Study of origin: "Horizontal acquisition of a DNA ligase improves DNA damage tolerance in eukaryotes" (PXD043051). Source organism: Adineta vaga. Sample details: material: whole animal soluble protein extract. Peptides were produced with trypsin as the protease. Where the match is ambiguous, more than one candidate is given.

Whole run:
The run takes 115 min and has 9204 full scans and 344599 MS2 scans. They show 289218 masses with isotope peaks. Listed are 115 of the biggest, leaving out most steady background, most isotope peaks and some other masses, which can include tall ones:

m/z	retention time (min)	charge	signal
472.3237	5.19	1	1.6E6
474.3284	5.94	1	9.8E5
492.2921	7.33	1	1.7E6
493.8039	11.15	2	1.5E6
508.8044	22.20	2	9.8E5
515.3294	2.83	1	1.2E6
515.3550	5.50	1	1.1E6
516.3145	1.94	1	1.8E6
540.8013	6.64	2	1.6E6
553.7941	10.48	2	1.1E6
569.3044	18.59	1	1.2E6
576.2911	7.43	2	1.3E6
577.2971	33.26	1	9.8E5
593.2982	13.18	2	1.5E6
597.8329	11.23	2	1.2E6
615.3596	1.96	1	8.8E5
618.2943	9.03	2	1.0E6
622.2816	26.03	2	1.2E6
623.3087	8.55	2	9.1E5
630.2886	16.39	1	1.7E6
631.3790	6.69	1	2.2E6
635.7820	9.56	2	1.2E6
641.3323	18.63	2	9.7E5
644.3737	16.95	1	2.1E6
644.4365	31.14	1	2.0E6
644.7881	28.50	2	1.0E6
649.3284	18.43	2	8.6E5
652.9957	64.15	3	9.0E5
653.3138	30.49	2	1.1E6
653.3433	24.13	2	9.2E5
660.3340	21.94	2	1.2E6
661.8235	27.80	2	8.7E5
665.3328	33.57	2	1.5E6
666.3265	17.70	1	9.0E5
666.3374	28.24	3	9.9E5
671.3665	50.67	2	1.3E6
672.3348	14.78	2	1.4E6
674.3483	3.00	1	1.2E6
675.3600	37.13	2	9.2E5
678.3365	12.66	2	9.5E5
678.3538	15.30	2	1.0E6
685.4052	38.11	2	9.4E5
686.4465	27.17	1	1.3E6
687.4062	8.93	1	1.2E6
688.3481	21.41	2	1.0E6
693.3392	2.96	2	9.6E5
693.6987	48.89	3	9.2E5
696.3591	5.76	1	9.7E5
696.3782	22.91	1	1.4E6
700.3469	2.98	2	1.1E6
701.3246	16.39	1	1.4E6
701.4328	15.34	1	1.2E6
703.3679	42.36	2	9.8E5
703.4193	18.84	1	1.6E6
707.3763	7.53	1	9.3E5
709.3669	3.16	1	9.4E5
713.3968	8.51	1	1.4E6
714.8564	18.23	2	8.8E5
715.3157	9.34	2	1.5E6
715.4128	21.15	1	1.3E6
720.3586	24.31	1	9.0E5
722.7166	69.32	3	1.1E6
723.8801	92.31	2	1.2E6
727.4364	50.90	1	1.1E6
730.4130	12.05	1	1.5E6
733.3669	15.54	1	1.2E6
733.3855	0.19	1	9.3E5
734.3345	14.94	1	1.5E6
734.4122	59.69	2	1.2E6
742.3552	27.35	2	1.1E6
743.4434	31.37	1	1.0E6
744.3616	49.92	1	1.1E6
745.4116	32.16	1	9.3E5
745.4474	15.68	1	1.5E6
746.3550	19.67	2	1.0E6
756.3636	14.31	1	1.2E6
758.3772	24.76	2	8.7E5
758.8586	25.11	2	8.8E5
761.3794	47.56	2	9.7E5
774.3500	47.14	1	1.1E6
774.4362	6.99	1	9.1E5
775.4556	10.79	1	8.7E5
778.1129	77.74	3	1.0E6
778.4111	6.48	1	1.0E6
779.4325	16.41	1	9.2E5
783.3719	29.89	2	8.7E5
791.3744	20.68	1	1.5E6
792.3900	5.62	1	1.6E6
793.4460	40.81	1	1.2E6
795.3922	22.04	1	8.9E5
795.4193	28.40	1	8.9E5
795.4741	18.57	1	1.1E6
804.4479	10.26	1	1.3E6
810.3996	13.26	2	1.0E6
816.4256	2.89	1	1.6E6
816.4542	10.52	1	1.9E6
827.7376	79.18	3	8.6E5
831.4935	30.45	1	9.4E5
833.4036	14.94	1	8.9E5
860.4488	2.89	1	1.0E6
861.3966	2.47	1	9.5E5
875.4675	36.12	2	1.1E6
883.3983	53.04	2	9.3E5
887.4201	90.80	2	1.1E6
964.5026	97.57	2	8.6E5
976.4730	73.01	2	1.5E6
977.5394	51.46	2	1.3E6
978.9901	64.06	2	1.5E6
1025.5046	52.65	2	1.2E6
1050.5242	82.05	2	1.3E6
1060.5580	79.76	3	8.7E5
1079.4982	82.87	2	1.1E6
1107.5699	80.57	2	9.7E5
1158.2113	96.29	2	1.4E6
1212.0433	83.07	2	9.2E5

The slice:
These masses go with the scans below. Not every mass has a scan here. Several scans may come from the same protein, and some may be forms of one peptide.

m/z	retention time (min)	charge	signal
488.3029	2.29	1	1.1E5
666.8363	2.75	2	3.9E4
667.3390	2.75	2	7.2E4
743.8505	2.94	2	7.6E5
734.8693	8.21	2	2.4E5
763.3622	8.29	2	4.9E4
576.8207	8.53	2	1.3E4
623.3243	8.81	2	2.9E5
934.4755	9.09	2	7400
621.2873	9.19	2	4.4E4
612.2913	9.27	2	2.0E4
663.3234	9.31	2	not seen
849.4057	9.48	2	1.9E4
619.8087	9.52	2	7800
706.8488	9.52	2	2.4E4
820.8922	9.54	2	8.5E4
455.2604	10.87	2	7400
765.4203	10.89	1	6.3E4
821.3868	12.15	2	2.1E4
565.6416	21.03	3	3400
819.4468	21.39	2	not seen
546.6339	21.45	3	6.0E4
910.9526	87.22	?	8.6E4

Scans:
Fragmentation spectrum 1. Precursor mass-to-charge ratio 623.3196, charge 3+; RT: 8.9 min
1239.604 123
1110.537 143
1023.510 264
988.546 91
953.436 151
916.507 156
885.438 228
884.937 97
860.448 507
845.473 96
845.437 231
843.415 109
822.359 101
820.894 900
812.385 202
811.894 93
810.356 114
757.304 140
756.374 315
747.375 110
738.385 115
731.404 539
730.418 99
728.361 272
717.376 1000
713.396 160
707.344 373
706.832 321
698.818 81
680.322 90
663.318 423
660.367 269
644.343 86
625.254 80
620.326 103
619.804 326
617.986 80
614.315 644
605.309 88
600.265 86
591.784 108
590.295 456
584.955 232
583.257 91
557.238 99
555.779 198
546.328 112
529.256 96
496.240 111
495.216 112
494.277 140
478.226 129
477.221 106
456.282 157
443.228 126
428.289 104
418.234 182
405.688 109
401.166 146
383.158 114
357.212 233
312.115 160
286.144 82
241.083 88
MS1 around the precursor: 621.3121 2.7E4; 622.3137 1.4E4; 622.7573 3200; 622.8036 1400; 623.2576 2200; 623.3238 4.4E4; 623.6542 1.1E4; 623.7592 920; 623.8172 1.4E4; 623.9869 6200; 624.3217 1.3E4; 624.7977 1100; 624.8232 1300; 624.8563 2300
Leading candidate: VKEVSSGASYEANKEAAK
Confidence in the match: confident
From: Uncharacterized protein (EDS130_LOCUS8508, A0A815FEY7, Adineta ricciae)
Annotated peaks: {"b(3)": 357.212, "y(4)": 418.234, "a(4)": 428.289, "internal-EANK": 443.228, "b(4)": 456.282, "b(10)-NH3++": 496.240, "y(5)": 546.328, "y(10)++": 555.779, "y(17)+++": 590.295, "y(12)++": 619.804, "y(6)": 660.367, "y(13)++": 663.318, "y(14)++": 706.832, "y(7)-H2O": 713.396, "y(7)": 731.404, "y(15)-H2O++": 747.375, "y(15)++": 756.374, "y(16)-H2O++": 811.894, "y(16)-NH3++": 812.385, "y(16)++": 820.894, "y(8)-NH3": 843.415, "b(9)": 845.437, "y(8)": 860.448, "y(17)++": 884.937, "y(9)": 1023.510, "y(10)": 1110.537}

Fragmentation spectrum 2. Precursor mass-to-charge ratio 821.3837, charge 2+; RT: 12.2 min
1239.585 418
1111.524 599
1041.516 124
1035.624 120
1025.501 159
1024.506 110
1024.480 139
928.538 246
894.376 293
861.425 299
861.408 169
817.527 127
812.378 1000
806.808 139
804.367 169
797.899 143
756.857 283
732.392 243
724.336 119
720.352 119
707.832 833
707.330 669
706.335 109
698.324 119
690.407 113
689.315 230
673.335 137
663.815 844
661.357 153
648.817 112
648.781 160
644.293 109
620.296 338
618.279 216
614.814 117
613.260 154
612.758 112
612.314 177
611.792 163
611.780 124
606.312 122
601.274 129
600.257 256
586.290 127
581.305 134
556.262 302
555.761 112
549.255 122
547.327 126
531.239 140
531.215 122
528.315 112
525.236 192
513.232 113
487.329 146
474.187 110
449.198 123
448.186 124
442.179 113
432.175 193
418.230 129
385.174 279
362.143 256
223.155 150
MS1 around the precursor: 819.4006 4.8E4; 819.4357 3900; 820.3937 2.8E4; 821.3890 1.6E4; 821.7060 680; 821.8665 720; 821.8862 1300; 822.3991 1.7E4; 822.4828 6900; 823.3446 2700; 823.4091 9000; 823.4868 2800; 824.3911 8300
Leading candidate: EVSSGASYEAN(deam)KEAAK
Confidence in the match: confident
From: Uncharacterized protein (EDS130_LOCUS8508, A0A815FEY7, Adineta ricciae)
Annotated peaks: {"b(4)-H2O": 385.174, "y(4)": 418.230, "b(6)-H2O": 513.232, "y(5)-H2O": 528.315, "b(6)": 531.239, "y(10)++": 556.262, "b(7)-H2O": 600.257, "y(12)-NH3++": 611.780, "b(7)": 618.279, "y(12)++": 620.296, "y(6)": 661.357, "y(13)++": 663.815, "y(14)-H2O++": 698.324, "y(14)++": 707.330, "y(14)++ 13C": 707.832, "y(7)": 732.392, "y(15)++": 756.857, "p-H2O++": 812.378, "y(8)": 861.425, "y(9)": 1024.506, "y(10)": 1111.524, "y(12)": 1239.585}

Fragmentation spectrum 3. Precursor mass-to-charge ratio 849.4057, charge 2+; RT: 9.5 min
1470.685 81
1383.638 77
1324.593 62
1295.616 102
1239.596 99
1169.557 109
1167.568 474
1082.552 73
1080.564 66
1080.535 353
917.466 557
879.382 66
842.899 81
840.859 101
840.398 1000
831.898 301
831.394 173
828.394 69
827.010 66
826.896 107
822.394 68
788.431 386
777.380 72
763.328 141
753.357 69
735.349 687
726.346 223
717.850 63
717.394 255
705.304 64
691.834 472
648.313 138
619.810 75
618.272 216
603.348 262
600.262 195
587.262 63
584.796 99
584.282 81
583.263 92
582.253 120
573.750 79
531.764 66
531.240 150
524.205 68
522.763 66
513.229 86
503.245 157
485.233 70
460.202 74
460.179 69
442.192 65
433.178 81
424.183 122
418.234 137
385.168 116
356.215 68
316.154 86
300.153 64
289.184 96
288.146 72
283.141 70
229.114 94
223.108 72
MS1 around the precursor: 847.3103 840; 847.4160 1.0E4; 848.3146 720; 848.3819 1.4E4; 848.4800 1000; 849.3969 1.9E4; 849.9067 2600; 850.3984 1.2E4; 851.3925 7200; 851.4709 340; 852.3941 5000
Relative to scan 2, the neutral mass is about 56.04 Da heavier. Recurring here: scan 2's b(6), b(7) and y(4). Moved by the same mass: that scan's y(6) to 717.394, y(7) to 788.431, y(8) to 917.466, y(9) to 1080.535, y(10) to 1167.568.
Leading candidate: EVSSGASYEANK(cam)EAAK
Confidence in the match: leaning
From: Uncharacterized protein (EDS130_LOCUS8508, A0A815FEY7, Adineta ricciae), if the peptide is right
Annotated peaks: {"b(2)": 229.114, "y(3)": 289.184, "b(3)": 316.154, "b(4)-H2O": 385.168, "y(4)": 418.234, "b(5)-H2O": 442.192, "b(5)": 460.202, "a(6)": 503.245, "b(6)-H2O": 513.229, "b(6)": 531.240, "y(9)-H2O++": 531.764, "y(10)++": 584.282, "b(7)-H2O": 600.262, "y(5)": 603.348, "b(7)": 618.272, "y(11)++": 619.810, "y(12)++": 648.313, "y(13)++": 691.834, "b(13)++": 705.304, "y(6)": 717.394, "y(14)-H2O++": 726.346, "y(14)++": 735.349, "b(8)-H2O": 763.328, "y(7)": 788.431, "p-H2O++": 840.398, "y(8)": 917.466, "y(9)": 1080.535, "y(10)": 1167.568, "y(12)": 1295.616}

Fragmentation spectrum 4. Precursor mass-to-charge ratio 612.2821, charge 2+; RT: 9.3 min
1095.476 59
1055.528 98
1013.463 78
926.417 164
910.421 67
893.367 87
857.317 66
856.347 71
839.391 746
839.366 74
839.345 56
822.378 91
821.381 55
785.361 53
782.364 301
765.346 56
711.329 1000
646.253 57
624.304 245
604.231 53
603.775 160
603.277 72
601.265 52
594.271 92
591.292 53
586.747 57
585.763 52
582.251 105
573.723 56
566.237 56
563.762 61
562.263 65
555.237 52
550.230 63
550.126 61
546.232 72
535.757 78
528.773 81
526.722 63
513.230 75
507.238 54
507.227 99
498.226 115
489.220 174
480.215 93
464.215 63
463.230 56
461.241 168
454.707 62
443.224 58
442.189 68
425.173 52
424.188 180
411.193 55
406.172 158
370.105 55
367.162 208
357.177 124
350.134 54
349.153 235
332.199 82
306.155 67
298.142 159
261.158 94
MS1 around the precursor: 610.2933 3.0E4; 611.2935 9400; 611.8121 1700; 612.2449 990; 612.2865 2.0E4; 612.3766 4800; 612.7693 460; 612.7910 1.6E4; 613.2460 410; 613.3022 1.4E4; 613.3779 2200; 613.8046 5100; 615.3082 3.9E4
Leading candidate: unidentified

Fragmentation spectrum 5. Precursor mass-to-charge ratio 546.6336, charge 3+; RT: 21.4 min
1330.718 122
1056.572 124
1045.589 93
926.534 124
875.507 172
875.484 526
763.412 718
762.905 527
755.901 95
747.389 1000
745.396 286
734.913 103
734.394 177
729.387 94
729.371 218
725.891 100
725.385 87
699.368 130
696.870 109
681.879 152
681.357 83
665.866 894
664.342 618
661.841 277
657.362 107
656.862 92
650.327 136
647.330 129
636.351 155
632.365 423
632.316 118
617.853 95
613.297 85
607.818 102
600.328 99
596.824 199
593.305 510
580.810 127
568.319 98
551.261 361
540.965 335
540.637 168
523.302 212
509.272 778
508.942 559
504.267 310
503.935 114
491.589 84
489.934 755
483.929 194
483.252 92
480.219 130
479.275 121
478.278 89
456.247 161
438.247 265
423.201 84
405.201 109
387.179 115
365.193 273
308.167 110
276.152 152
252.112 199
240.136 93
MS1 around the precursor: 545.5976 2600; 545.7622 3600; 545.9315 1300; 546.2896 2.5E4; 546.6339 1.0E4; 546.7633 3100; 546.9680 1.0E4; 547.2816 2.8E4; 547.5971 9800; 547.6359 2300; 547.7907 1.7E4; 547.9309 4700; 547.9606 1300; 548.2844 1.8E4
Leading candidate: IGHGIDAVKDKVEEK
Confidence in the match: confident
From: Uncharacterized protein (EDS130_LOCUS8508, A0A815FEY7, Adineta ricciae)
Annotated peaks: {"internal-GHG": 252.112, "y(2)": 276.152, "b(3)": 308.167, "b(4)": 365.193, "y(3)": 405.201, "internal-HGID": 423.201, "y(7)++": 438.247, "b(5)": 478.278, "y(13)+++": 489.934, "y(4)": 504.267, "y(14)+++": 508.942, "y(14)+++ 13C": 509.272, "y(9)++": 523.302, "p-H2O+++": 540.637, "p-NH3+++": 540.965, "y(10)++": 580.810, "b(6)": 593.305, "y(5)": 632.365, "a(7)": 636.351, "y(12)-H2O++": 656.862, "y(12)-H2O++ 13C": 657.362, "b(7)": 664.342, "y(12)++": 665.866, "b(13)++": 681.879, "y(13)-H2O++": 725.385, "y(13)-H2O++ 13C": 725.891, "y(6)-H2O": 729.371, "y(13)++": 734.394, "b(8)-H2O": 745.396, "y(6)": 747.389, "y(14)++": 762.905, "b(8)": 763.412, "y(7)": 875.484, "y(9)": 1045.589, "y(12)": 1330.718}

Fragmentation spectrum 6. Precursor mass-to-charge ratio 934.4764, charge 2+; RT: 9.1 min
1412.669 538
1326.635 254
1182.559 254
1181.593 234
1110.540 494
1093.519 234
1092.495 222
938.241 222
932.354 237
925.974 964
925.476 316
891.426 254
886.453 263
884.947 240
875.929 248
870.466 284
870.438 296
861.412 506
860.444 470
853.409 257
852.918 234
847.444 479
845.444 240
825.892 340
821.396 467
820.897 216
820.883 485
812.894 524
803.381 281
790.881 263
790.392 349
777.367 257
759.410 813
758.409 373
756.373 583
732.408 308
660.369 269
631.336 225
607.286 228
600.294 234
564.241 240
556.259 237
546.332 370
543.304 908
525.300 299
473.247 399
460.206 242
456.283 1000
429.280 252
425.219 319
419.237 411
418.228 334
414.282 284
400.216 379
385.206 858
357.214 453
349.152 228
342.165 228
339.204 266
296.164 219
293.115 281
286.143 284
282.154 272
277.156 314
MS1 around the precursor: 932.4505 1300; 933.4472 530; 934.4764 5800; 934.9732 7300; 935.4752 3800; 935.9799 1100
Same neutral mass as scan 1, in a different charge state and at about the same time. The peaks in common include scan 1's y(4), y(5), y(6), y(8), y(10), y(15)++, y(16)++ and y(17)++.
Leading candidate: VKEVSSGASYEANKEAAK
Confidence in the match: confident
From: Uncharacterized protein (EDS130_LOCUS8508, A0A815FEY7, Adineta ricciae)
Annotated peaks: {"internal-YE": 293.115, "b(3)-H2O": 339.204, "b(3)": 357.214, "y(4)-H2O": 400.216, "y(4)": 418.228, "b(4)": 456.283, "b(5)-H2O": 525.300, "b(5)": 543.304, "y(5)": 546.332, "y(6)": 660.369, "y(15)++": 756.373, "b(8)": 758.409, "b(15)++": 790.392, "y(16)++": 820.897, "b(16)++": 825.892, "b(9)": 845.444, "b(17)-NH3++": 852.918, "y(8)": 860.444, "b(17)++": 861.412, "y(17)-H2O++": 875.929, "y(17)++": 884.947, "p-H2O++": 925.476, "p-NH3++": 925.974, "y(10)-NH3": 1093.519, "y(10)": 1110.540, "y(11)": 1181.593, "y(14)": 1412.669}

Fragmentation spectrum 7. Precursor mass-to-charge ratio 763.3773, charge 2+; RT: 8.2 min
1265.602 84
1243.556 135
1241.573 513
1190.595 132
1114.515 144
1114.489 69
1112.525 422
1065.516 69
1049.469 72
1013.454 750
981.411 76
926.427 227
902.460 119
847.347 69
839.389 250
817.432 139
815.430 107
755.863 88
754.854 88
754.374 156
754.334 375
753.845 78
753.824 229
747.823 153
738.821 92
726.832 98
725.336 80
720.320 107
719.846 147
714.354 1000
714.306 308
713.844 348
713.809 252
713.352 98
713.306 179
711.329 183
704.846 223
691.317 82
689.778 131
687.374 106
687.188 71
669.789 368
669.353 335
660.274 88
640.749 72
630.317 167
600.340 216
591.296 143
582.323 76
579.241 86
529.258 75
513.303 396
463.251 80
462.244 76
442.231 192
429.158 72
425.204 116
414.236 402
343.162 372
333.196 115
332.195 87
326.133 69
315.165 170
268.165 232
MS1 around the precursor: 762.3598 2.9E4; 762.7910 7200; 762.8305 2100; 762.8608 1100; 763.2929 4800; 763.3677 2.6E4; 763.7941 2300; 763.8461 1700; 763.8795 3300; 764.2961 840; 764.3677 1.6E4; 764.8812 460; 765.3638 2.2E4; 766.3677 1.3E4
Leading candidate: VK(cam)EVSSGASYEANK
Confidence in the match: leaning
From: Uncharacterized protein (EDS130_LOCUS8508, A0A815FEY7, Adineta ricciae), if the peptide is right
Annotated peaks: {"b(2)-NH3": 268.165, "y(3)-NH3": 315.165, "y(3)": 332.195, "b(3)": 414.236, "b(4)": 513.303, "b(5)-H2O": 582.323, "b(5)": 600.340, "b(6)-H2O": 669.353, "b(6)": 687.374, "y(13)-H2O++": 704.846, "y(6)": 711.329, "y(13)++": 713.844, "p-H2O++": 754.374, "p-NH3++": 754.854, "b(8)": 815.430, "y(8)": 839.389, "b(9)": 902.460, "y(9)": 926.427, "y(10)": 1013.454, "b(10)": 1065.516, "y(11)": 1112.525, "y(12)": 1241.573, "b(12)": 1265.602}

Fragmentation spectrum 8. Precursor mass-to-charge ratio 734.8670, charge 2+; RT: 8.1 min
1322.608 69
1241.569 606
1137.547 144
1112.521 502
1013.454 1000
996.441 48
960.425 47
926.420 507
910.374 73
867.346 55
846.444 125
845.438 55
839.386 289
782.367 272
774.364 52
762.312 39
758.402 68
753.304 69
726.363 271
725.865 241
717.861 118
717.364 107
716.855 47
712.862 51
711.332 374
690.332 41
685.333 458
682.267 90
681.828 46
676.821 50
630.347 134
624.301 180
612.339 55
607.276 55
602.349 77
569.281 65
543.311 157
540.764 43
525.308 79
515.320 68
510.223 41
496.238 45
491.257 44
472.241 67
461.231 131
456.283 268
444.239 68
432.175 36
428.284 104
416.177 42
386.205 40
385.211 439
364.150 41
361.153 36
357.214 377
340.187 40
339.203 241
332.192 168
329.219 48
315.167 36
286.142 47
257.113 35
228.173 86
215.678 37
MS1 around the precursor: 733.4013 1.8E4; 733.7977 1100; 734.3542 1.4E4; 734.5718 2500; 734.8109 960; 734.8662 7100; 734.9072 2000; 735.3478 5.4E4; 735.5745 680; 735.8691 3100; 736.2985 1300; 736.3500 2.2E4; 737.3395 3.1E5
Compared with scan 1, the neutral mass is about 399.22 Da lighter. Recurring here: that scan's b(3), b(4) and b(9). Moved by the same mass, divided by the ion's charge: scan 1's y(7) to 332.192 (y(3) here), y(8) to 461.231 (y(4) here), y(9) to 624.301 (y(5) here), y(10) to 711.332 (y(6) here), y(17)++ to 685.333 (y(13)++ here).
Leading candidate: VKEVSSGASYEANK
Confidence in the match: confident
From: Uncharacterized protein (EDS130_LOCUS8508, A0A815FEY7, Adineta ricciae)
Annotated peaks: {"b(2)": 228.173, "y(3)-NH3": 315.167, "a(3)": 329.219, "y(3)": 332.192, "b(3)-H2O": 339.203, "b(3)-NH3": 340.187, "b(3)": 357.214, "internal-YEA": 364.150, "a(4)": 428.284, "b(4)": 456.283, "y(4)": 461.231, "b(10)-NH3++": 496.238, "a(5)": 515.320, "b(5)-H2O": 525.308, "b(5)": 543.311, "b(11)++": 569.281, "a(6)": 602.349, "y(5)-NH3": 607.276, "b(6)-H2O": 612.339, "y(5)": 624.301, "b(6)": 630.347, "y(13)-NH3++": 676.821, "y(13)++": 685.333, "y(6)": 711.332, "p-H2O++": 725.865, "p-NH3++": 726.363, "b(8)": 758.402, "y(7)": 782.367, "y(8)": 839.386, "b(9)": 845.438, "y(9)": 926.420, "y(10)-NH3": 996.441, "y(10)": 1013.454, "y(11)": 1112.521, "b(11)": 1137.547, "y(12)": 1241.569, "b(13)": 1322.608}

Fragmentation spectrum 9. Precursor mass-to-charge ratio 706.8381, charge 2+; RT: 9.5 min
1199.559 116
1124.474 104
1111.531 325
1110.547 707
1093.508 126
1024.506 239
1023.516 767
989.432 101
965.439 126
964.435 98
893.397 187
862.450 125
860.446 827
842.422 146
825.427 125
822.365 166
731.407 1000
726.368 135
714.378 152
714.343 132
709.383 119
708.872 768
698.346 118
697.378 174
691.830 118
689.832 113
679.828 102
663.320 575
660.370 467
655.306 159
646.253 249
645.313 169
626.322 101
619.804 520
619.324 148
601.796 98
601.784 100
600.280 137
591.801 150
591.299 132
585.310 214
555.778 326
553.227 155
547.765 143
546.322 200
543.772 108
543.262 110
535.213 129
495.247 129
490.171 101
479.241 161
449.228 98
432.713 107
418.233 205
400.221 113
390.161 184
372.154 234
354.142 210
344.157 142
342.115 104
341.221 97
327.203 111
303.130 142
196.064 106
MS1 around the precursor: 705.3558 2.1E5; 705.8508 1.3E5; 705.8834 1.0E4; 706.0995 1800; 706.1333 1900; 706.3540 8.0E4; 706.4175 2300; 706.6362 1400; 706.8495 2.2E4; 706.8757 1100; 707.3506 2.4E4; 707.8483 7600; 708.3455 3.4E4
Against scan 1, this peptide measures about 455.28 Da lighter. Shared peaks include scan 1's y(6), y(7), y(8), y(9), y(10), y(10)++, y(12)++ and y(13)++. Moved by the same mass: scan 1's b(9) to 390.161 (b(5) here).
Leading candidate: SSGASYEANKEAAK
Confidence in the match: confident
From: Uncharacterized protein (EDS130_LOCUS8508, A0A815FEY7, Adineta ricciae)
Annotated peaks: {"b(4)": 303.130, "b(5)-H2O": 372.154, "b(5)": 390.161, "y(4)-H2O": 400.221, "y(4)": 418.233, "b(6)-H2O": 535.213, "y(5)": 546.322, "b(6)": 553.227, "y(10)++": 555.778, "y(11)++": 591.299, "y(11)++ 13C": 591.801, "y(12)++": 619.804, "y(6)": 660.370, "y(13)++": 663.320, "y(7)-NH3": 714.378, "y(7)": 731.407, "y(8)": 860.446, "y(9)": 1023.516, "y(10)-NH3": 1093.508, "y(10)": 1110.547, "b(11)": 1124.474}

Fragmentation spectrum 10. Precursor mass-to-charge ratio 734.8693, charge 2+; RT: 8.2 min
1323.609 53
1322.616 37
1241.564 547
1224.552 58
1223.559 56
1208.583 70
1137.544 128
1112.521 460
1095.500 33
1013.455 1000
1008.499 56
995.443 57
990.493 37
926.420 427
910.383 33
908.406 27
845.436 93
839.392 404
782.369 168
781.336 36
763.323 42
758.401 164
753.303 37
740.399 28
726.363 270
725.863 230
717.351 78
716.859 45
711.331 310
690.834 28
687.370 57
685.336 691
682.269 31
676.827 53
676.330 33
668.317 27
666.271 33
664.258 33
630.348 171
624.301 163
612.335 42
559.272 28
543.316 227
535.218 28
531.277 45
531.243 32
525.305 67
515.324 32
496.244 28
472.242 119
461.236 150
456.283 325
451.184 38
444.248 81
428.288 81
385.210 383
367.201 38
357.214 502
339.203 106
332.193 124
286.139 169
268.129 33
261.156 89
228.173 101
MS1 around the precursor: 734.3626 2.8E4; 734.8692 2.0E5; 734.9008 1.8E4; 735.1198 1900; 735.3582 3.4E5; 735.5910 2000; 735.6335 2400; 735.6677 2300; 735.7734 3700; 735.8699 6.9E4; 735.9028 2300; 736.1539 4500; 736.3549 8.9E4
Same precursor as scan 8 and at about the same time. Shared peaks include scan 8's y(6), y(7), y(8), y(9), y(10), y(11), y(12) and y(13)++.
Leading candidate: VKEVSSGASYEANK
Confidence in the match: confident
From: Uncharacterized protein (EDS130_LOCUS8508, A0A815FEY7, Adineta ricciae)
Annotated peaks: {"b(2)": 228.173, "y(2)": 261.156, "y(3)": 332.193, "b(3)-H2O": 339.203, "b(3)": 357.214, "a(4)": 428.288, "internal-KEVS": 444.248, "internal-ASYE": 451.184, "b(4)": 456.283, "y(4)": 461.236, "b(10)-NH3++": 496.244, "a(5)": 515.324, "b(5)-H2O": 525.305, "b(5)": 543.316, "b(6)-H2O": 612.335, "y(5)": 624.301, "b(6)": 630.348, "y(13)-H2O++": 676.330, "y(13)-NH3++": 676.827, "y(13)++": 685.336, "b(7)": 687.370, "y(6)": 711.331, "p-H2O++": 725.863, "p-NH3++": 726.363, "b(8)-H2O": 740.399, "b(8)": 758.401, "y(7)": 782.369, "y(8)": 839.392, "b(9)": 845.436, "y(9)-H2O": 908.406, "y(9)": 926.420, "b(10)-H2O": 990.493, "y(10)-H2O": 995.443, "b(10)": 1008.499, "y(10)": 1013.455, "y(11)-NH3": 1095.500, "y(11)": 1112.521, "b(11)": 1137.544, "b(12)": 1208.583, "y(12)-H2O": 1223.559, "y(12)-NH3": 1224.552, "y(12)": 1241.564, "b(13)": 1322.616, "b(13) 13C": 1323.609}

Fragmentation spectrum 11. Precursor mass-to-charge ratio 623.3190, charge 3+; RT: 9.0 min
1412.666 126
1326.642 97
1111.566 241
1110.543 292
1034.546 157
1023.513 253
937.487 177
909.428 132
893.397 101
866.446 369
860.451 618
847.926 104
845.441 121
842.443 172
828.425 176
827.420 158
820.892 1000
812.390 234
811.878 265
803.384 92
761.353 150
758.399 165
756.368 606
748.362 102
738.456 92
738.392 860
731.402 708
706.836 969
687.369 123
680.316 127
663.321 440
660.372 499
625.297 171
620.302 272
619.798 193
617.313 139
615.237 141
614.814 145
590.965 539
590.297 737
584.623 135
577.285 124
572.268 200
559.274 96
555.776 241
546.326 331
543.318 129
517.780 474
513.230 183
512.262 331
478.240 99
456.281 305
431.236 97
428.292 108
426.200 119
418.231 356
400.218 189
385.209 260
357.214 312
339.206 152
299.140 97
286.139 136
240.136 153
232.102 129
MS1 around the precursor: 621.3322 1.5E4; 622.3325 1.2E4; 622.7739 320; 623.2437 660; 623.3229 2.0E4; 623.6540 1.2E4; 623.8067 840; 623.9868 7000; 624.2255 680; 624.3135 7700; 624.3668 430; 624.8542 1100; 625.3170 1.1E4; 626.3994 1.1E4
Same precursor as scan 1 and at about the same time. The peaks in common include scan 1's y(10), y(10)++, y(12)++, y(13)++, y(14)++, y(15)++, y(16)++ and y(17)+++.
Leading candidate: VKEVSSGASYEANKEAAK
Confidence in the match: confident
From: Uncharacterized protein (EDS130_LOCUS8508, A0A815FEY7, Adineta ricciae)
Annotated peaks: {"b(3)-H2O": 339.206, "b(3)": 357.214, "y(4)-H2O": 400.218, "y(4)": 418.231, "b(4)": 456.281, "y(9)++": 512.262, "b(5)": 543.318, "y(5)": 546.326, "y(10)++": 555.776, "y(17)+++": 590.297, "p-H2O+++": 617.313, "y(12)++": 619.798, "y(12)++ 13C": 620.302, "y(6)": 660.372, "y(13)++": 663.321, "b(7)": 687.369, "y(14)++": 706.836, "y(7)": 731.402, "y(15)++": 756.368, "b(8)": 758.399, "y(16)-H2O++": 811.878, "y(16)++": 820.892, "b(9)-H2O": 827.420, "y(8)-H2O": 842.443, "b(9)": 845.441, "y(8)": 860.451, "y(9)": 1023.513, "y(10)": 1110.543, "y(14)": 1412.666}

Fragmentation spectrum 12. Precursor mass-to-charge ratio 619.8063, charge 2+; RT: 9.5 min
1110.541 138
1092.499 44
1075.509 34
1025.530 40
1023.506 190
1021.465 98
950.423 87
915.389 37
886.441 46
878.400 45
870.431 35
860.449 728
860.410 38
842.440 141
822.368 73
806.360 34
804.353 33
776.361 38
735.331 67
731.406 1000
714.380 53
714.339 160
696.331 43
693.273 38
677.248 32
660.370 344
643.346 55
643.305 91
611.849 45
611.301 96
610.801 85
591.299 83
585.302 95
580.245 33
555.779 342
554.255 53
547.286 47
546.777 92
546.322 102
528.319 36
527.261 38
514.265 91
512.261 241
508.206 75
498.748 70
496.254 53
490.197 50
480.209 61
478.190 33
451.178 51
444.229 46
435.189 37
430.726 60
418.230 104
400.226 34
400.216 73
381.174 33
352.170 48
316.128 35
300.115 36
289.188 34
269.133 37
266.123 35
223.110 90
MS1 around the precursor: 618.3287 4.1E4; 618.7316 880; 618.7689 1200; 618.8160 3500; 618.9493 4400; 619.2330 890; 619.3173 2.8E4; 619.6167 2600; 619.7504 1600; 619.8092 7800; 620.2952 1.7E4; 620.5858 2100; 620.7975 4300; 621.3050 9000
Compared with scan 9, the neutral mass is about 174.06 Da lighter. Recurring here: that scan's y(5), y(6), y(7), y(8), y(9), y(10), y(10)++ and y(11)++. Shifted by that mass: scan 9's b(11) to 950.423 (b(9) here).
Leading candidate: GASYEANKEAAK
Confidence in the match: confident
From: Uncharacterized protein (EDS130_LOCUS8508, A0A815FEY7, Adineta ricciae)
Annotated peaks: {"y(3)": 289.188, "y(4)-H2O": 400.216, "y(4)": 418.230, "y(8)++": 430.726, "a(5)": 480.209, "b(5)-H2O": 490.197, "b(5)": 508.206, "y(9)++": 512.261, "y(5)-H2O": 528.319, "y(5)": 546.322, "y(10)-H2O++": 546.777, "y(10)++": 555.779, "y(11)++": 591.299, "p-H2O++": 610.801, "p-NH3++": 611.301, "y(6)-NH3": 643.346, "y(6)": 660.370, "y(7)-NH3": 714.380, "y(7)": 731.406, "b(8)-NH3": 804.353, "y(8)-H2O": 842.440, "y(8)": 860.449, "b(9)": 950.423, "b(10)": 1021.465, "y(9)": 1023.506, "b(11)": 1092.499, "y(10)": 1110.541}

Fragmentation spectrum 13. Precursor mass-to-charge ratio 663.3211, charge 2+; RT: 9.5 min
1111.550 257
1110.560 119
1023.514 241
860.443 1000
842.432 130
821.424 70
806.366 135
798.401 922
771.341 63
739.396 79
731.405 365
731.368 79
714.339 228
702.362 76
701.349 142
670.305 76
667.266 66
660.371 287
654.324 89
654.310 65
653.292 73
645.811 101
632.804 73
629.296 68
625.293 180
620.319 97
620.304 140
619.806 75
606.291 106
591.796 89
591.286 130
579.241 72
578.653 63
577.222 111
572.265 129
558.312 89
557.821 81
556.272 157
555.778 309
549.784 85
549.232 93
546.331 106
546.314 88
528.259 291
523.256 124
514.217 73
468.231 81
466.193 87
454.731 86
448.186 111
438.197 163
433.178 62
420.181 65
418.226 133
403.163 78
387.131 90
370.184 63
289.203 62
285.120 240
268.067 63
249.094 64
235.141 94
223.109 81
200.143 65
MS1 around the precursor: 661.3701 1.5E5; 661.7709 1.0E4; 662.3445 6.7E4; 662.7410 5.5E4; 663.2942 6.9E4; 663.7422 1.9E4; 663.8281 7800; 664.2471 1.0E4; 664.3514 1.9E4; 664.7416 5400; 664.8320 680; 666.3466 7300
Against scan 12, this peptide measures about 87.03 Da heavier. Recurring here: scan 12's y(5), y(6), y(7), y(8), y(9), y(10), y(10)++ and y(11)++.
Leading candidate: SGASYEANKEAAK
Confidence in the match: confident
From: Uncharacterized protein (EDS130_LOCUS8508, A0A815FEY7, Adineta ricciae)
Annotated peaks: {"b(4)-H2O": 285.120, "y(4)": 418.226, "a(5)": 438.197, "b(5)-H2O": 448.186, "b(5)": 466.193, "y(5)": 546.331, "y(10)++": 555.778, "b(6)-H2O": 577.222, "y(11)++": 591.286, "y(12)++": 619.806, "p-H2O++": 654.310, "y(6)": 660.371, "y(7)": 731.405, "y(8)-H2O": 842.432, "y(8)": 860.443, "y(9)": 1023.514, "y(10)": 1110.560}

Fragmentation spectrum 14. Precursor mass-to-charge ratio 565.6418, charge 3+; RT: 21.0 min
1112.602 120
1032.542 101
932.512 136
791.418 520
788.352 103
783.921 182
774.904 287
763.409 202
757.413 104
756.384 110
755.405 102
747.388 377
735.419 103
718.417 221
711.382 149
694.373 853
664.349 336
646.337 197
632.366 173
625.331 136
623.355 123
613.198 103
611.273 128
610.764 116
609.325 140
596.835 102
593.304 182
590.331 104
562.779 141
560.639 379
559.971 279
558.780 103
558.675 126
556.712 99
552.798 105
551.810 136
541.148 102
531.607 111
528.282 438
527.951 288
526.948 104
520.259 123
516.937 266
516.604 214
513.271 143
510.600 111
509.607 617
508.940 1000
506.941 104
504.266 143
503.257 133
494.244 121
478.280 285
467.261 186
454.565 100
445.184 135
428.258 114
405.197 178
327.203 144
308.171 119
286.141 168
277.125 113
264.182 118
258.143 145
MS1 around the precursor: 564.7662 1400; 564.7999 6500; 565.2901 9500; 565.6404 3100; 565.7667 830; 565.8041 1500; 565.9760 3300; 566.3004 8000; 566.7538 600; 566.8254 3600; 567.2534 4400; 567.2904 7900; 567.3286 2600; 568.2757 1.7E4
Against scan 5, this peptide measures about 57.02 Da heavier. Shared peaks include that scan's b(5), b(6), b(7), b(8), y(3), y(4), y(5) and y(6). Moved by the same mass, divided by the ion's charge: that scan's y(7) to 932.512, y(9)++ to 551.810, y(10)++ to 609.325, y(12)++ to 694.373, y(13)+++ to 508.940.
Leading candidate: IGHGIDAVK(cam)DKVEEK
Confidence in the match: fairly confident
From: Uncharacterized protein (EDS130_LOCUS8508, A0A815FEY7, Adineta ricciae)
Annotated peaks: {"y(2)-H2O": 258.143, "internal-GID": 286.141, "b(3)": 308.171, "y(3)": 405.197, "b(5)": 478.280, "y(4)": 504.266, "y(13)+++": 508.940, "y(9)++": 551.810, "p-NH3+++": 559.971, "b(6)": 593.304, "y(10)++": 609.325, "y(5)": 632.366, "b(7)-H2O": 646.337, "b(7)": 664.349, "y(12)++": 694.373, "a(8)": 735.419, "y(6)": 747.388, "b(8)": 763.409, "b(14)++": 774.904, "y(14)++": 791.418, "y(7)": 932.512}

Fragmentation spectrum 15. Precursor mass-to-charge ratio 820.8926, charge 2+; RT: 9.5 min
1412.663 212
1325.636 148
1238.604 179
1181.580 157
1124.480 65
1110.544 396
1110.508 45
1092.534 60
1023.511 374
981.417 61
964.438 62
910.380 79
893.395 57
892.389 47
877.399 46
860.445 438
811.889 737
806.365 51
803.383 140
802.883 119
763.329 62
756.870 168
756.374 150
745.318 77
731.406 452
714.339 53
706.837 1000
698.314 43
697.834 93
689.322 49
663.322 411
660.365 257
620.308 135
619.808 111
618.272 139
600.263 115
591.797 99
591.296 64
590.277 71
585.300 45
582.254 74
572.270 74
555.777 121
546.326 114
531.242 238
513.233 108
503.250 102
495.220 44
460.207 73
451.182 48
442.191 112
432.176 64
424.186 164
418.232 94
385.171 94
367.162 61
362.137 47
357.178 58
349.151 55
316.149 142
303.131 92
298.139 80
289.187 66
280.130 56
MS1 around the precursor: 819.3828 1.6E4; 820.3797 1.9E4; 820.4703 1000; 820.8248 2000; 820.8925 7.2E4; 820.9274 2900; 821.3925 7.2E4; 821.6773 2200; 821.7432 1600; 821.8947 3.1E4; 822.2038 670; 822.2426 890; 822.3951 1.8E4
Against scan 2, this peptide measures about 0.98 Da lighter. The peaks in common include scan 2's b(6), b(7) and y(4). Shifted by that mass: scan 2's y(6) to 660.365, y(7) to 731.406, y(8) to 860.445, y(9) to 1023.511, y(10) to 1110.544.
Leading candidate: EVSSGASYEANKEAAK
Confidence in the match: confident
From: Uncharacterized protein (EDS130_LOCUS8508, A0A815FEY7, Adineta ricciae)
Annotated peaks: {"y(3)": 289.187, "b(3)-H2O": 298.139, "internal-SSGA": 303.131, "b(3)": 316.149, "b(4)-H2O": 385.171, "y(4)": 418.232, "b(5)-H2O": 442.191, "internal-ASYE": 451.182, "b(5)": 460.207, "y(9)-H2O++": 503.250, "b(6)-H2O": 513.233, "b(6)": 531.242, "y(5)": 546.326, "y(10)++": 555.777, "a(7)": 590.277, "y(11)++": 591.296, "b(7)-H2O": 600.263, "b(7)": 618.272, "y(12)++": 619.808, "y(12)++ 13C": 620.308, "y(6)": 660.365, "y(13)++": 663.322, "y(14)-H2O++": 697.834, "y(14)++": 706.837, "y(7)": 731.406, "y(15)++": 756.374, "y(15)++ 13C": 756.870, "b(8)-H2O": 763.329, "p-H2O++": 811.889, "y(8)": 860.445, "b(9)": 910.380, "b(10)": 981.417, "y(9)": 1023.511, "y(10)-H2O": 1092.534, "y(10)": 1110.544, "y(11)": 1181.580, "y(12)": 1238.604, "y(13)": 1325.636, "y(14)": 1412.663}

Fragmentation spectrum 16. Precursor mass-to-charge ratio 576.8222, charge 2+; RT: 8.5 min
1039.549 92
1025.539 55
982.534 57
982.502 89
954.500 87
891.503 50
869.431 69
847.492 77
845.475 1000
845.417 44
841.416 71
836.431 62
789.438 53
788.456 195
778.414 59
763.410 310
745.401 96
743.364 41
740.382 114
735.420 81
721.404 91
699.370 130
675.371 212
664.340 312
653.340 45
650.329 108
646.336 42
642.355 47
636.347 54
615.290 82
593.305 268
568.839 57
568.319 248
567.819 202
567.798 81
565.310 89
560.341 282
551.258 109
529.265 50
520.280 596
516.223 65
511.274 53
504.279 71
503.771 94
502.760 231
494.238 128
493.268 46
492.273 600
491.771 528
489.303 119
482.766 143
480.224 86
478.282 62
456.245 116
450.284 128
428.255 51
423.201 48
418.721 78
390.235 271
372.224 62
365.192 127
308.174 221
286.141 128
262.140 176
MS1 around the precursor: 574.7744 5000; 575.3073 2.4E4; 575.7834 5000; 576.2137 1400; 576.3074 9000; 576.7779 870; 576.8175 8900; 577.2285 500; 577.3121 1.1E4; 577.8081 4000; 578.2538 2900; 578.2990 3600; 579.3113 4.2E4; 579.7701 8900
Relative to scan 5, this peptide measures about 485.25 Da lighter. The peaks in common include scan 5's b(3), b(4), b(5), b(6), b(7) and b(8). Moved by the same mass, divided by the ion's charge: scan 5's y(6) to 262.140 (y(2) here), y(7) to 390.235 (y(3) here), y(9) to 560.341 (y(5) here), y(12) to 845.475 (y(8) here), y(13)++ to 491.771 (y(9)++ here).
Leading candidate: IGHGIDAVKDK
Confidence in the match: confident
From: Uncharacterized protein (EDS130_LOCUS8508, A0A815FEY7, Adineta ricciae)
Annotated peaks: {"y(2)": 262.140, "internal-GID": 286.141, "b(3)": 308.174, "b(4)": 365.192, "y(3)-H2O": 372.224, "y(3)": 390.235, "internal-HGID": 423.201, "a(5)": 450.284, "b(5)": 478.282, "y(9)-H2O++": 482.766, "y(4)": 489.303, "y(9)++": 491.771, "y(9)++ 13C": 492.273, "b(10)++": 503.771, "y(10)-H2O++": 511.274, "y(10)++": 520.280, "y(5)": 560.341, "a(6)": 565.310, "p-H2O++": 567.819, "p-H2O++ 13C": 568.319, "b(6)": 593.305, "a(7)": 636.347, "b(7)-H2O": 646.336, "b(7)": 664.340, "y(6)": 675.371, "a(8)": 735.420, "b(8)-H2O": 745.401, "b(8)": 763.410, "y(7)": 788.456, "y(8)": 845.475, "b(9)": 891.503, "y(9)": 982.534, "y(10)": 1039.549}

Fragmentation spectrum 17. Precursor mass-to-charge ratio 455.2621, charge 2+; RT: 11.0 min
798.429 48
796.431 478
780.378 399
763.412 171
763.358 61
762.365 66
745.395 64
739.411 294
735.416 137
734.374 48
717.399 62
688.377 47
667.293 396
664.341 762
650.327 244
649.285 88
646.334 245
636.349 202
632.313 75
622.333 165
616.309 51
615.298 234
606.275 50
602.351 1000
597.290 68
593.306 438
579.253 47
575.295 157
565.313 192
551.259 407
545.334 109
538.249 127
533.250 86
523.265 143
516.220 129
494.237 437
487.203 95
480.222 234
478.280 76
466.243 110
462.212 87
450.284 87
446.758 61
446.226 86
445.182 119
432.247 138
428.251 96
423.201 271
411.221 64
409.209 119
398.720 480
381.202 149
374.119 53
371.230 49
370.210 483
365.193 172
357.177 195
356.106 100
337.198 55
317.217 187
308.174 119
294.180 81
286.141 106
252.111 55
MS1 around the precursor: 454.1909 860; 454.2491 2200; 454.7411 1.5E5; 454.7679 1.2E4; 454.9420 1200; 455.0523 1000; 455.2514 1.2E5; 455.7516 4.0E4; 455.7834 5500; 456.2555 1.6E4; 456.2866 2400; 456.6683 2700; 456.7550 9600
Relative to scan 16, this peptide measures about 243.12 Da lighter. Recurring here: scan 16's b(3), b(4), b(5), b(6), b(7) and b(8). Moved by the same mass: scan 16's y(5) to 317.217 (y(3) here), y(6) to 432.247 (y(4) here), y(7) to 545.334 (y(5) here), y(8) to 602.351 (y(6) here), y(9) to 739.411 (y(7) here).
Leading candidate: IGHGIDAVK
Confidence in the match: confident
From: Uncharacterized protein (EDS130_LOCUS8508, A0A815FEY7, Adineta ricciae)
Annotated peaks: {"internal-GHG": 252.111, "internal-GID": 286.141, "b(3)": 308.174, "y(3)": 317.217, "a(4)": 337.198, "internal-GIDA": 357.177, "b(4)": 365.193, "y(7)++": 370.210, "y(8)++": 398.720, "internal-HGID": 423.201, "y(4)": 432.247, "a(5)": 450.284, "b(5)": 478.280, "y(5)": 545.334, "a(6)": 565.313, "b(6)-H2O": 575.295, "b(6)": 593.306, "y(6)": 602.351, "a(7)": 636.349, "b(7)-H2O": 646.334, "b(7)": 664.341, "a(8)": 735.416, "y(7)": 739.411, "b(8)-H2O": 745.395, "b(8)": 763.412, "y(8)": 796.431}

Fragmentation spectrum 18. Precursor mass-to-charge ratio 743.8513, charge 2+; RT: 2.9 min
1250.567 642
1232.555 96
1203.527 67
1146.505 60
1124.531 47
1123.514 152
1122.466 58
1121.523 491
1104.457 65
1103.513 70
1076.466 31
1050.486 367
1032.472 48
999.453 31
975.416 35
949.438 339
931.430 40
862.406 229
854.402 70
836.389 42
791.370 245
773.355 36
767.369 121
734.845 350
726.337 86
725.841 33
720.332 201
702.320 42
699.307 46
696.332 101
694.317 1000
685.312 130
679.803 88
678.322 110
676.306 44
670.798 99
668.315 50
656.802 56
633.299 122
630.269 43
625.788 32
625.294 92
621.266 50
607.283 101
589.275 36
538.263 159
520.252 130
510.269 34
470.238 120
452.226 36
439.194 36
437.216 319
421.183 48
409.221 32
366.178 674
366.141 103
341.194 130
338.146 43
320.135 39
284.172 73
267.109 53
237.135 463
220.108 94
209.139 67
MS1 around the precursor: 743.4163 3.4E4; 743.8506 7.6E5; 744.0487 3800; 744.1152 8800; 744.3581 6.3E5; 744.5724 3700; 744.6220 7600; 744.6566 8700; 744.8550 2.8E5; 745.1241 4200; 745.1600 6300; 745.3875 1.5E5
Leading candidate: VHEATSAASYEGHK
Confidence in the match: confident
From: Uncharacterized protein (EDS130_LOCUS8508, A0A815FEY7, Adineta ricciae)
Annotated peaks: {"a(2)": 209.139, "b(2)": 237.135, "internal-HE": 267.109, "y(2)": 284.172, "internal-HEA-H2O": 320.135, "internal-HEA": 338.146, "y(3)": 341.194, "b(3)": 366.178, "a(4)": 409.221, "b(4)": 437.216, "internal-HEAT": 439.194, "y(4)-H2O": 452.226, "y(4)": 470.238, "a(5)": 510.269, "b(5)-H2O": 520.252, "b(5)": 538.263, "b(6)-H2O": 607.283, "b(6)": 625.294, "y(12)++": 625.788, "y(5)": 633.299, "b(13)++": 670.798, "b(7)-H2O": 678.322, "y(13)-H2O++": 685.312, "y(13)++": 694.317, "b(7)": 696.332, "y(6)-H2O": 702.320, "y(6)": 720.332, "p-H2O++": 734.845, "b(8)": 767.369, "y(7)-H2O": 773.355, "y(7)": 791.370, "b(9)-H2O": 836.389, "b(9)": 854.402, "y(8)": 862.406, "y(9)-H2O": 931.430, "y(9)": 949.438, "b(10)-H2O": 999.453, "y(10)-H2O": 1032.472, "y(10)": 1050.486, "y(11)-H2O": 1103.513, "y(11)": 1121.523, "b(11)": 1146.505, "b(12)": 1203.527, "y(12)-H2O": 1232.555, "y(12)": 1250.567}

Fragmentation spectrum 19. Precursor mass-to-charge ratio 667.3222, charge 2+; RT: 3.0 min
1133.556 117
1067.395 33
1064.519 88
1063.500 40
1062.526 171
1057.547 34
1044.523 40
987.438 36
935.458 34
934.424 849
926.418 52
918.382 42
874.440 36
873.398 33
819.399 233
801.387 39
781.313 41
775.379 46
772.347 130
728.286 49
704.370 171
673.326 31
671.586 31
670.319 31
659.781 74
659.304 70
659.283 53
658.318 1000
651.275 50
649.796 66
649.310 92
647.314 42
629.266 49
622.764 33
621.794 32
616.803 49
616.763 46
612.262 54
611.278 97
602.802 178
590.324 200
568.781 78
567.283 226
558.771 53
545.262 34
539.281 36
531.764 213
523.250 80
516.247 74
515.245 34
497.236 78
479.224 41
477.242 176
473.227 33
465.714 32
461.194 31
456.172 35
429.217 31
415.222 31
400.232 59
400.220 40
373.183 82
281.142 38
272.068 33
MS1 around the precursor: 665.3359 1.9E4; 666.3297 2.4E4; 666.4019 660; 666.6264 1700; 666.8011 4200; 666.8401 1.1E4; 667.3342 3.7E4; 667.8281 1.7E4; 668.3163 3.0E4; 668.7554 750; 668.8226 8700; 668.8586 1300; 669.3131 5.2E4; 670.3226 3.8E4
Leading candidate: EAAKN(deam)DNLSAGSR
Confidence in the match: confident
From: Uncharacterized protein (EDS130_LOCUS8508, A0A815FEY7, Adineta ricciae)
Annotated peaks: {"y(4)-NH3": 373.183, "b(4)": 400.220, "y(5)": 477.242, "b(5)-H2O": 497.236, "b(5)": 515.245, "y(10)-NH3++": 523.250, "y(10)++": 531.764, "y(11)-NH3++": 558.771, "y(11)++": 567.283, "y(6)": 590.324, "y(12)++": 602.802, "b(6)-H2O": 612.262, "p-H2O++": 658.318, "y(7)": 704.370, "y(8)-H2O": 801.387, "y(8)": 819.399, "b(9)-H2O": 926.418, "y(9)": 934.424, "y(10)": 1062.526, "y(11)": 1133.556}

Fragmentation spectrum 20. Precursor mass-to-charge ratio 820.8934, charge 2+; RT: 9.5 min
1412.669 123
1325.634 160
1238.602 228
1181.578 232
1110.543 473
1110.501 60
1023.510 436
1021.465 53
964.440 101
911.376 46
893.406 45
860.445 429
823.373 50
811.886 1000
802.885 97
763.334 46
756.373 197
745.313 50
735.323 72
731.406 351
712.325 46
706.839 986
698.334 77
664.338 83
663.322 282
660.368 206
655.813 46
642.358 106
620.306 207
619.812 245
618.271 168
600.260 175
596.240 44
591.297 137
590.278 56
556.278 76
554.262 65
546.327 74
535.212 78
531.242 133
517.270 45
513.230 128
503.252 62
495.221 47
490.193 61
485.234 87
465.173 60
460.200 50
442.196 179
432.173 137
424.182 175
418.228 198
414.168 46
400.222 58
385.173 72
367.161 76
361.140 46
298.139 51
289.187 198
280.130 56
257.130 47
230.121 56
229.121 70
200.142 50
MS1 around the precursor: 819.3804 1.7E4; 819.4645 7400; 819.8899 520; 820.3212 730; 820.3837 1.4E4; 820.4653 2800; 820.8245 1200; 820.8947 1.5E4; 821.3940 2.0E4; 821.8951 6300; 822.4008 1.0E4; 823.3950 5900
Same precursor as scan 15 and at about the same time. The peaks in common include that scan's y(11)++, y(12), y(12)++, y(13), y(13)++, y(14), y(14)++ and y(15)++.
Leading candidate: EVSSGASYEANKEAAK
Confidence in the match: confident
From: Uncharacterized protein (EDS130_LOCUS8508, A0A815FEY7, Adineta ricciae)
Annotated peaks: {"y(2)-H2O": 200.142, "b(2)": 229.121, "y(3)": 289.187, "b(3)-H2O": 298.139, "b(4)-H2O": 385.173, "y(4)-H2O": 400.222, "y(4)": 418.228, "b(5)-H2O": 442.196, "b(5)": 460.200, "y(9)-H2O++": 503.252, "b(6)-H2O": 513.230, "b(6)": 531.242, "y(5)": 546.327, "a(7)": 590.278, "y(11)++": 591.297, "b(7)-H2O": 600.260, "b(7)": 618.271, "y(12)++": 619.812, "y(6)-H2O": 642.358, "y(6)": 660.368, "y(13)++": 663.322, "y(14)-NH3++": 698.334, "y(14)++": 706.839, "b(14)++": 712.325, "y(7)": 731.406, "y(15)++": 756.373, "b(8)-H2O": 763.334, "p-H2O++": 811.886, "y(8)": 860.445, "y(9)": 1023.510, "y(10)": 1110.543, "y(11)": 1181.578, "y(12)": 1238.602, "y(13)": 1325.634, "y(14)": 1412.669}

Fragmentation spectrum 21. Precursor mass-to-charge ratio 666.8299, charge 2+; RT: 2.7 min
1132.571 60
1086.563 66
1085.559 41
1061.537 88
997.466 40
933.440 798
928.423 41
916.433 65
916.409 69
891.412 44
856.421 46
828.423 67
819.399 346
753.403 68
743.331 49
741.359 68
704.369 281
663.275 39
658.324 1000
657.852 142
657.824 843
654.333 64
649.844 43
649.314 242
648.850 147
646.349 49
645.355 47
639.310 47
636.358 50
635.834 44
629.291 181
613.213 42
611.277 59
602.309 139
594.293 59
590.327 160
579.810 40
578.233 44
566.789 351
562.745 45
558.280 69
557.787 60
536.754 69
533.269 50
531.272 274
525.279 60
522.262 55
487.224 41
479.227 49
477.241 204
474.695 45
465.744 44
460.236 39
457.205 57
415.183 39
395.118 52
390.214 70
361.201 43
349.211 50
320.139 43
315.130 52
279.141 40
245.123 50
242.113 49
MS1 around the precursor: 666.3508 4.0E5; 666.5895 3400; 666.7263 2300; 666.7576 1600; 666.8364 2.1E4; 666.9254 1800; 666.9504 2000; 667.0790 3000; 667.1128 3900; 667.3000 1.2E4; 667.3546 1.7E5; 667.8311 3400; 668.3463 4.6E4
Relative to scan 19, this peptide measures about 0.98 Da lighter. Shared peaks include scan 19's y(5), y(6), y(7) and y(8). Shifted by that mass, divided by the ion's charge: that scan's y(9) to 933.440, y(10) to 1061.537, y(10)++ to 531.272, y(11) to 1132.571, y(11)++ to 566.789.
Leading candidate: EAAKNDNLSAGSR
Confidence in the match: confident
From: Uncharacterized protein (EDS130_LOCUS8508, A0A815FEY7, Adineta ricciae)
Annotated peaks: {"y(2)-NH3": 245.123, "y(4)": 390.214, "internal-NDNL": 457.205, "y(5)": 477.241, "y(10)-H2O++": 522.262, "y(10)++": 531.272, "y(11)-H2O++": 557.787, "y(11)-NH3++": 558.280, "y(11)++": 566.789, "y(6)": 590.327, "y(12)++": 602.309, "b(6)-H2O": 611.277, "b(6)": 629.291, "p-H2O++": 657.824, "p-NH3++": 658.324, "y(7)": 704.369, "b(7)": 743.331, "y(8)": 819.399, "a(8)": 828.423, "b(8)": 856.421, "y(9)-NH3": 916.409, "y(9)": 933.440, "b(10)-NH3": 997.466, "y(10)": 1061.537, "y(11)": 1132.571}

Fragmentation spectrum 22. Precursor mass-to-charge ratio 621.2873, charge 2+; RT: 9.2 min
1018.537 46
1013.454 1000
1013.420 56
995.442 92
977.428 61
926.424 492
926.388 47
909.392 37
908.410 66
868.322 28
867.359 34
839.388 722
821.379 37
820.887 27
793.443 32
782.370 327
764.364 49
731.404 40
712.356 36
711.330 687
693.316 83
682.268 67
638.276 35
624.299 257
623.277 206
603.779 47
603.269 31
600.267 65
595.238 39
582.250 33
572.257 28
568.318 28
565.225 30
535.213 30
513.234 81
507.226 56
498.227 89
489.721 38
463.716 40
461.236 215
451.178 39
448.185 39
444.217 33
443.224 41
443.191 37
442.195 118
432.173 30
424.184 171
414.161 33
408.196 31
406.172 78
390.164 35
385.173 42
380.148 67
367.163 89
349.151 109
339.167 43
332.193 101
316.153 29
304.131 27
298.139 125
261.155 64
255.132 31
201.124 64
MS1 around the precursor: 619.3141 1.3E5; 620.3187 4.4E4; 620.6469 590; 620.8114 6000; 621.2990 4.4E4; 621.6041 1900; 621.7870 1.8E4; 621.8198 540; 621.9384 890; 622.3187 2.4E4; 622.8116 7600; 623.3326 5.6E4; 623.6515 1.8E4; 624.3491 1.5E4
Compared with scan 8, this peptide measures about 227.16 Da lighter. Shared peaks include that scan's y(3), y(4), y(5), y(6), y(7), y(8), y(9) and y(10). Shifted by that mass: that scan's b(5) to 316.153 (b(3) here).
Leading candidate: EVSSGASYEANK
Confidence in the match: confident
From: Uncharacterized protein (EDS130_LOCUS8508, A0A815FEY7, Adineta ricciae)
Annotated peaks: {"a(2)": 201.124, "y(2)": 261.155, "b(3)-H2O": 298.139, "b(3)": 316.153, "y(3)": 332.193, "internal-SYE": 380.148, "b(4)-H2O": 385.173, "b(5)-H2O": 442.195, "y(4)-H2O": 443.224, "y(4)": 461.236, "y(9)++": 463.716, "y(10)-H2O++": 498.227, "y(10)++": 507.226, "b(6)-H2O": 513.234, "b(7)-H2O": 600.267, "y(5)": 624.299, "y(6)-H2O": 693.316, "y(6)": 711.330, "y(7)-H2O": 764.364, "y(7)": 782.370, "y(8)-H2O": 821.379, "y(8)": 839.388, "y(9)-H2O": 908.410, "y(9)-NH3": 909.392, "y(9)": 926.424, "y(10)-H2O": 995.442, "y(10)": 1013.454}

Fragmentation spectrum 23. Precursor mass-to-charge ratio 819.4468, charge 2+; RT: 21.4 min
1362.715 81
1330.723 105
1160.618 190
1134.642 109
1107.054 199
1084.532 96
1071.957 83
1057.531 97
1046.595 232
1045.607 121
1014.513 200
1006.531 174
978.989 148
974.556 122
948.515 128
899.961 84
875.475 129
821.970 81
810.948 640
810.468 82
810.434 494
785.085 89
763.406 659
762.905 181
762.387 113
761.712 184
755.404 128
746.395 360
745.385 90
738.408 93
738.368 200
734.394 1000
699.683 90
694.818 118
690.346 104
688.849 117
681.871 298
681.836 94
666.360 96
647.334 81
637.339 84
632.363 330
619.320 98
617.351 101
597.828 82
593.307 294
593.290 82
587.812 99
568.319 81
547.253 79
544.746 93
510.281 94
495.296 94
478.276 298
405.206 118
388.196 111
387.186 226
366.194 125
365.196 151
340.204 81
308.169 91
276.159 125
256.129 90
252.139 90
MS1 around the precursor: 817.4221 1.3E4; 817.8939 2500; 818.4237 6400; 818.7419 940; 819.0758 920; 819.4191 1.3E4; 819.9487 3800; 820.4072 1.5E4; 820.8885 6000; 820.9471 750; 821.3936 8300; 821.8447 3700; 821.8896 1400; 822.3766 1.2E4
The same neutral mass as scan 5, at another charge and at about the same time. The peaks in common include that scan's y(2), y(3), y(5), y(7), y(9), y(12), y(13)++ and y(14)++.
Leading candidate: IGHGIDAVKDKVEEK
Confidence in the match: confident
From: Uncharacterized protein (EDS130_LOCUS8508, A0A815FEY7, Adineta ricciae)
Annotated peaks: {"y(2)": 276.159, "b(3)": 308.169, "b(4)": 365.196, "y(3)-H2O": 387.186, "y(3)": 405.206, "b(5)": 478.276, "b(6)": 593.307, "b(12)++": 617.351, "y(5)": 632.363, "b(13)++": 681.871, "y(13)++": 734.394, "b(8)-H2O": 745.385, "b(14)++": 746.395, "y(14)++": 762.905, "b(8)": 763.406, "p-H2O++": 810.434, "p-NH3++": 810.948, "y(7)": 875.475, "y(8)": 974.556, "b(10)": 1006.531, "y(9)": 1045.607, "b(11)": 1134.642, "y(10)": 1160.618, "y(12)": 1330.723, "b(13)": 1362.715}

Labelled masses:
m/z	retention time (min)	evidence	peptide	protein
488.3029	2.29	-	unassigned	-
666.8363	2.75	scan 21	EAAKNDNLSAGSR	Uncharacterized protein (A0A815FEY7)
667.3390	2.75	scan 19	EAAKN(deam)DNLSAGSR	Uncharacterized protein (A0A815FEY7)
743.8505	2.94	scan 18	VHEATSAASYEGHK	Uncharacterized protein (A0A815FEY7)
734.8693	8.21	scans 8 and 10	VKEVSSGASYEANK	Uncharacterized protein (A0A815FEY7)
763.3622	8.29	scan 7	VK(cam)EVSSGASYEANK (uncertain)	Uncharacterized protein (A0A815FEY7), if the peptide is right
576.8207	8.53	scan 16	IGHGIDAVKDK	Uncharacterized protein (A0A815FEY7)
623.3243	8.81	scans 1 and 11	VKEVSSGASYEANKEAAK	Uncharacterized protein (A0A815FEY7)
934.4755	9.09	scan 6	VKEVSSGASYEANKEAAK	Uncharacterized protein (A0A815FEY7)
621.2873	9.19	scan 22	EVSSGASYEANK	Uncharacterized protein (A0A815FEY7)
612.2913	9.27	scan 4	unassigned	-
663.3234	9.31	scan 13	SGASYEANKEAAK	Uncharacterized protein (A0A815FEY7)
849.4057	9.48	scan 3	EVSSGASYEANK(cam)EAAK (uncertain)	Uncharacterized protein (A0A815FEY7), if the peptide is right
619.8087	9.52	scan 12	GASYEANKEAAK	Uncharacterized protein (A0A815FEY7)
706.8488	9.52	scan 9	SSGASYEANKEAAK	Uncharacterized protein (A0A815FEY7)
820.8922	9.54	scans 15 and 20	EVSSGASYEANKEAAK	Uncharacterized protein (A0A815FEY7)
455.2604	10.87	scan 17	IGHGIDAVK	Uncharacterized protein (A0A815FEY7)
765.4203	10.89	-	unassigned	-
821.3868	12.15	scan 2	EVSSGASYEAN(deam)KEAAK	Uncharacterized protein (A0A815FEY7)
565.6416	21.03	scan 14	IGHGIDAVK(cam)DKVEEK	Uncharacterized protein (A0A815FEY7)
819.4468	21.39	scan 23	IGHGIDAVKDKVEEK	Uncharacterized protein (A0A815FEY7)
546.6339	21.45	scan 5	IGHGIDAVKDKVEEK	Uncharacterized protein (A0A815FEY7)
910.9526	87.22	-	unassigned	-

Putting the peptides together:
- Scans 1, 2, 5, 6, 8, 9, 10, 11, 12, 13, 14, 15, 16, 17, 18, 19, 20, 21, 22 and 23: 12 peptides of Uncharacterized protein (EDS130_LOCUS8508, A0A815FEY7, Adineta ricciae). These scans cover residues 15-56 and 93-106 of its 147 residues. Scans 3 and 7 may belong here too.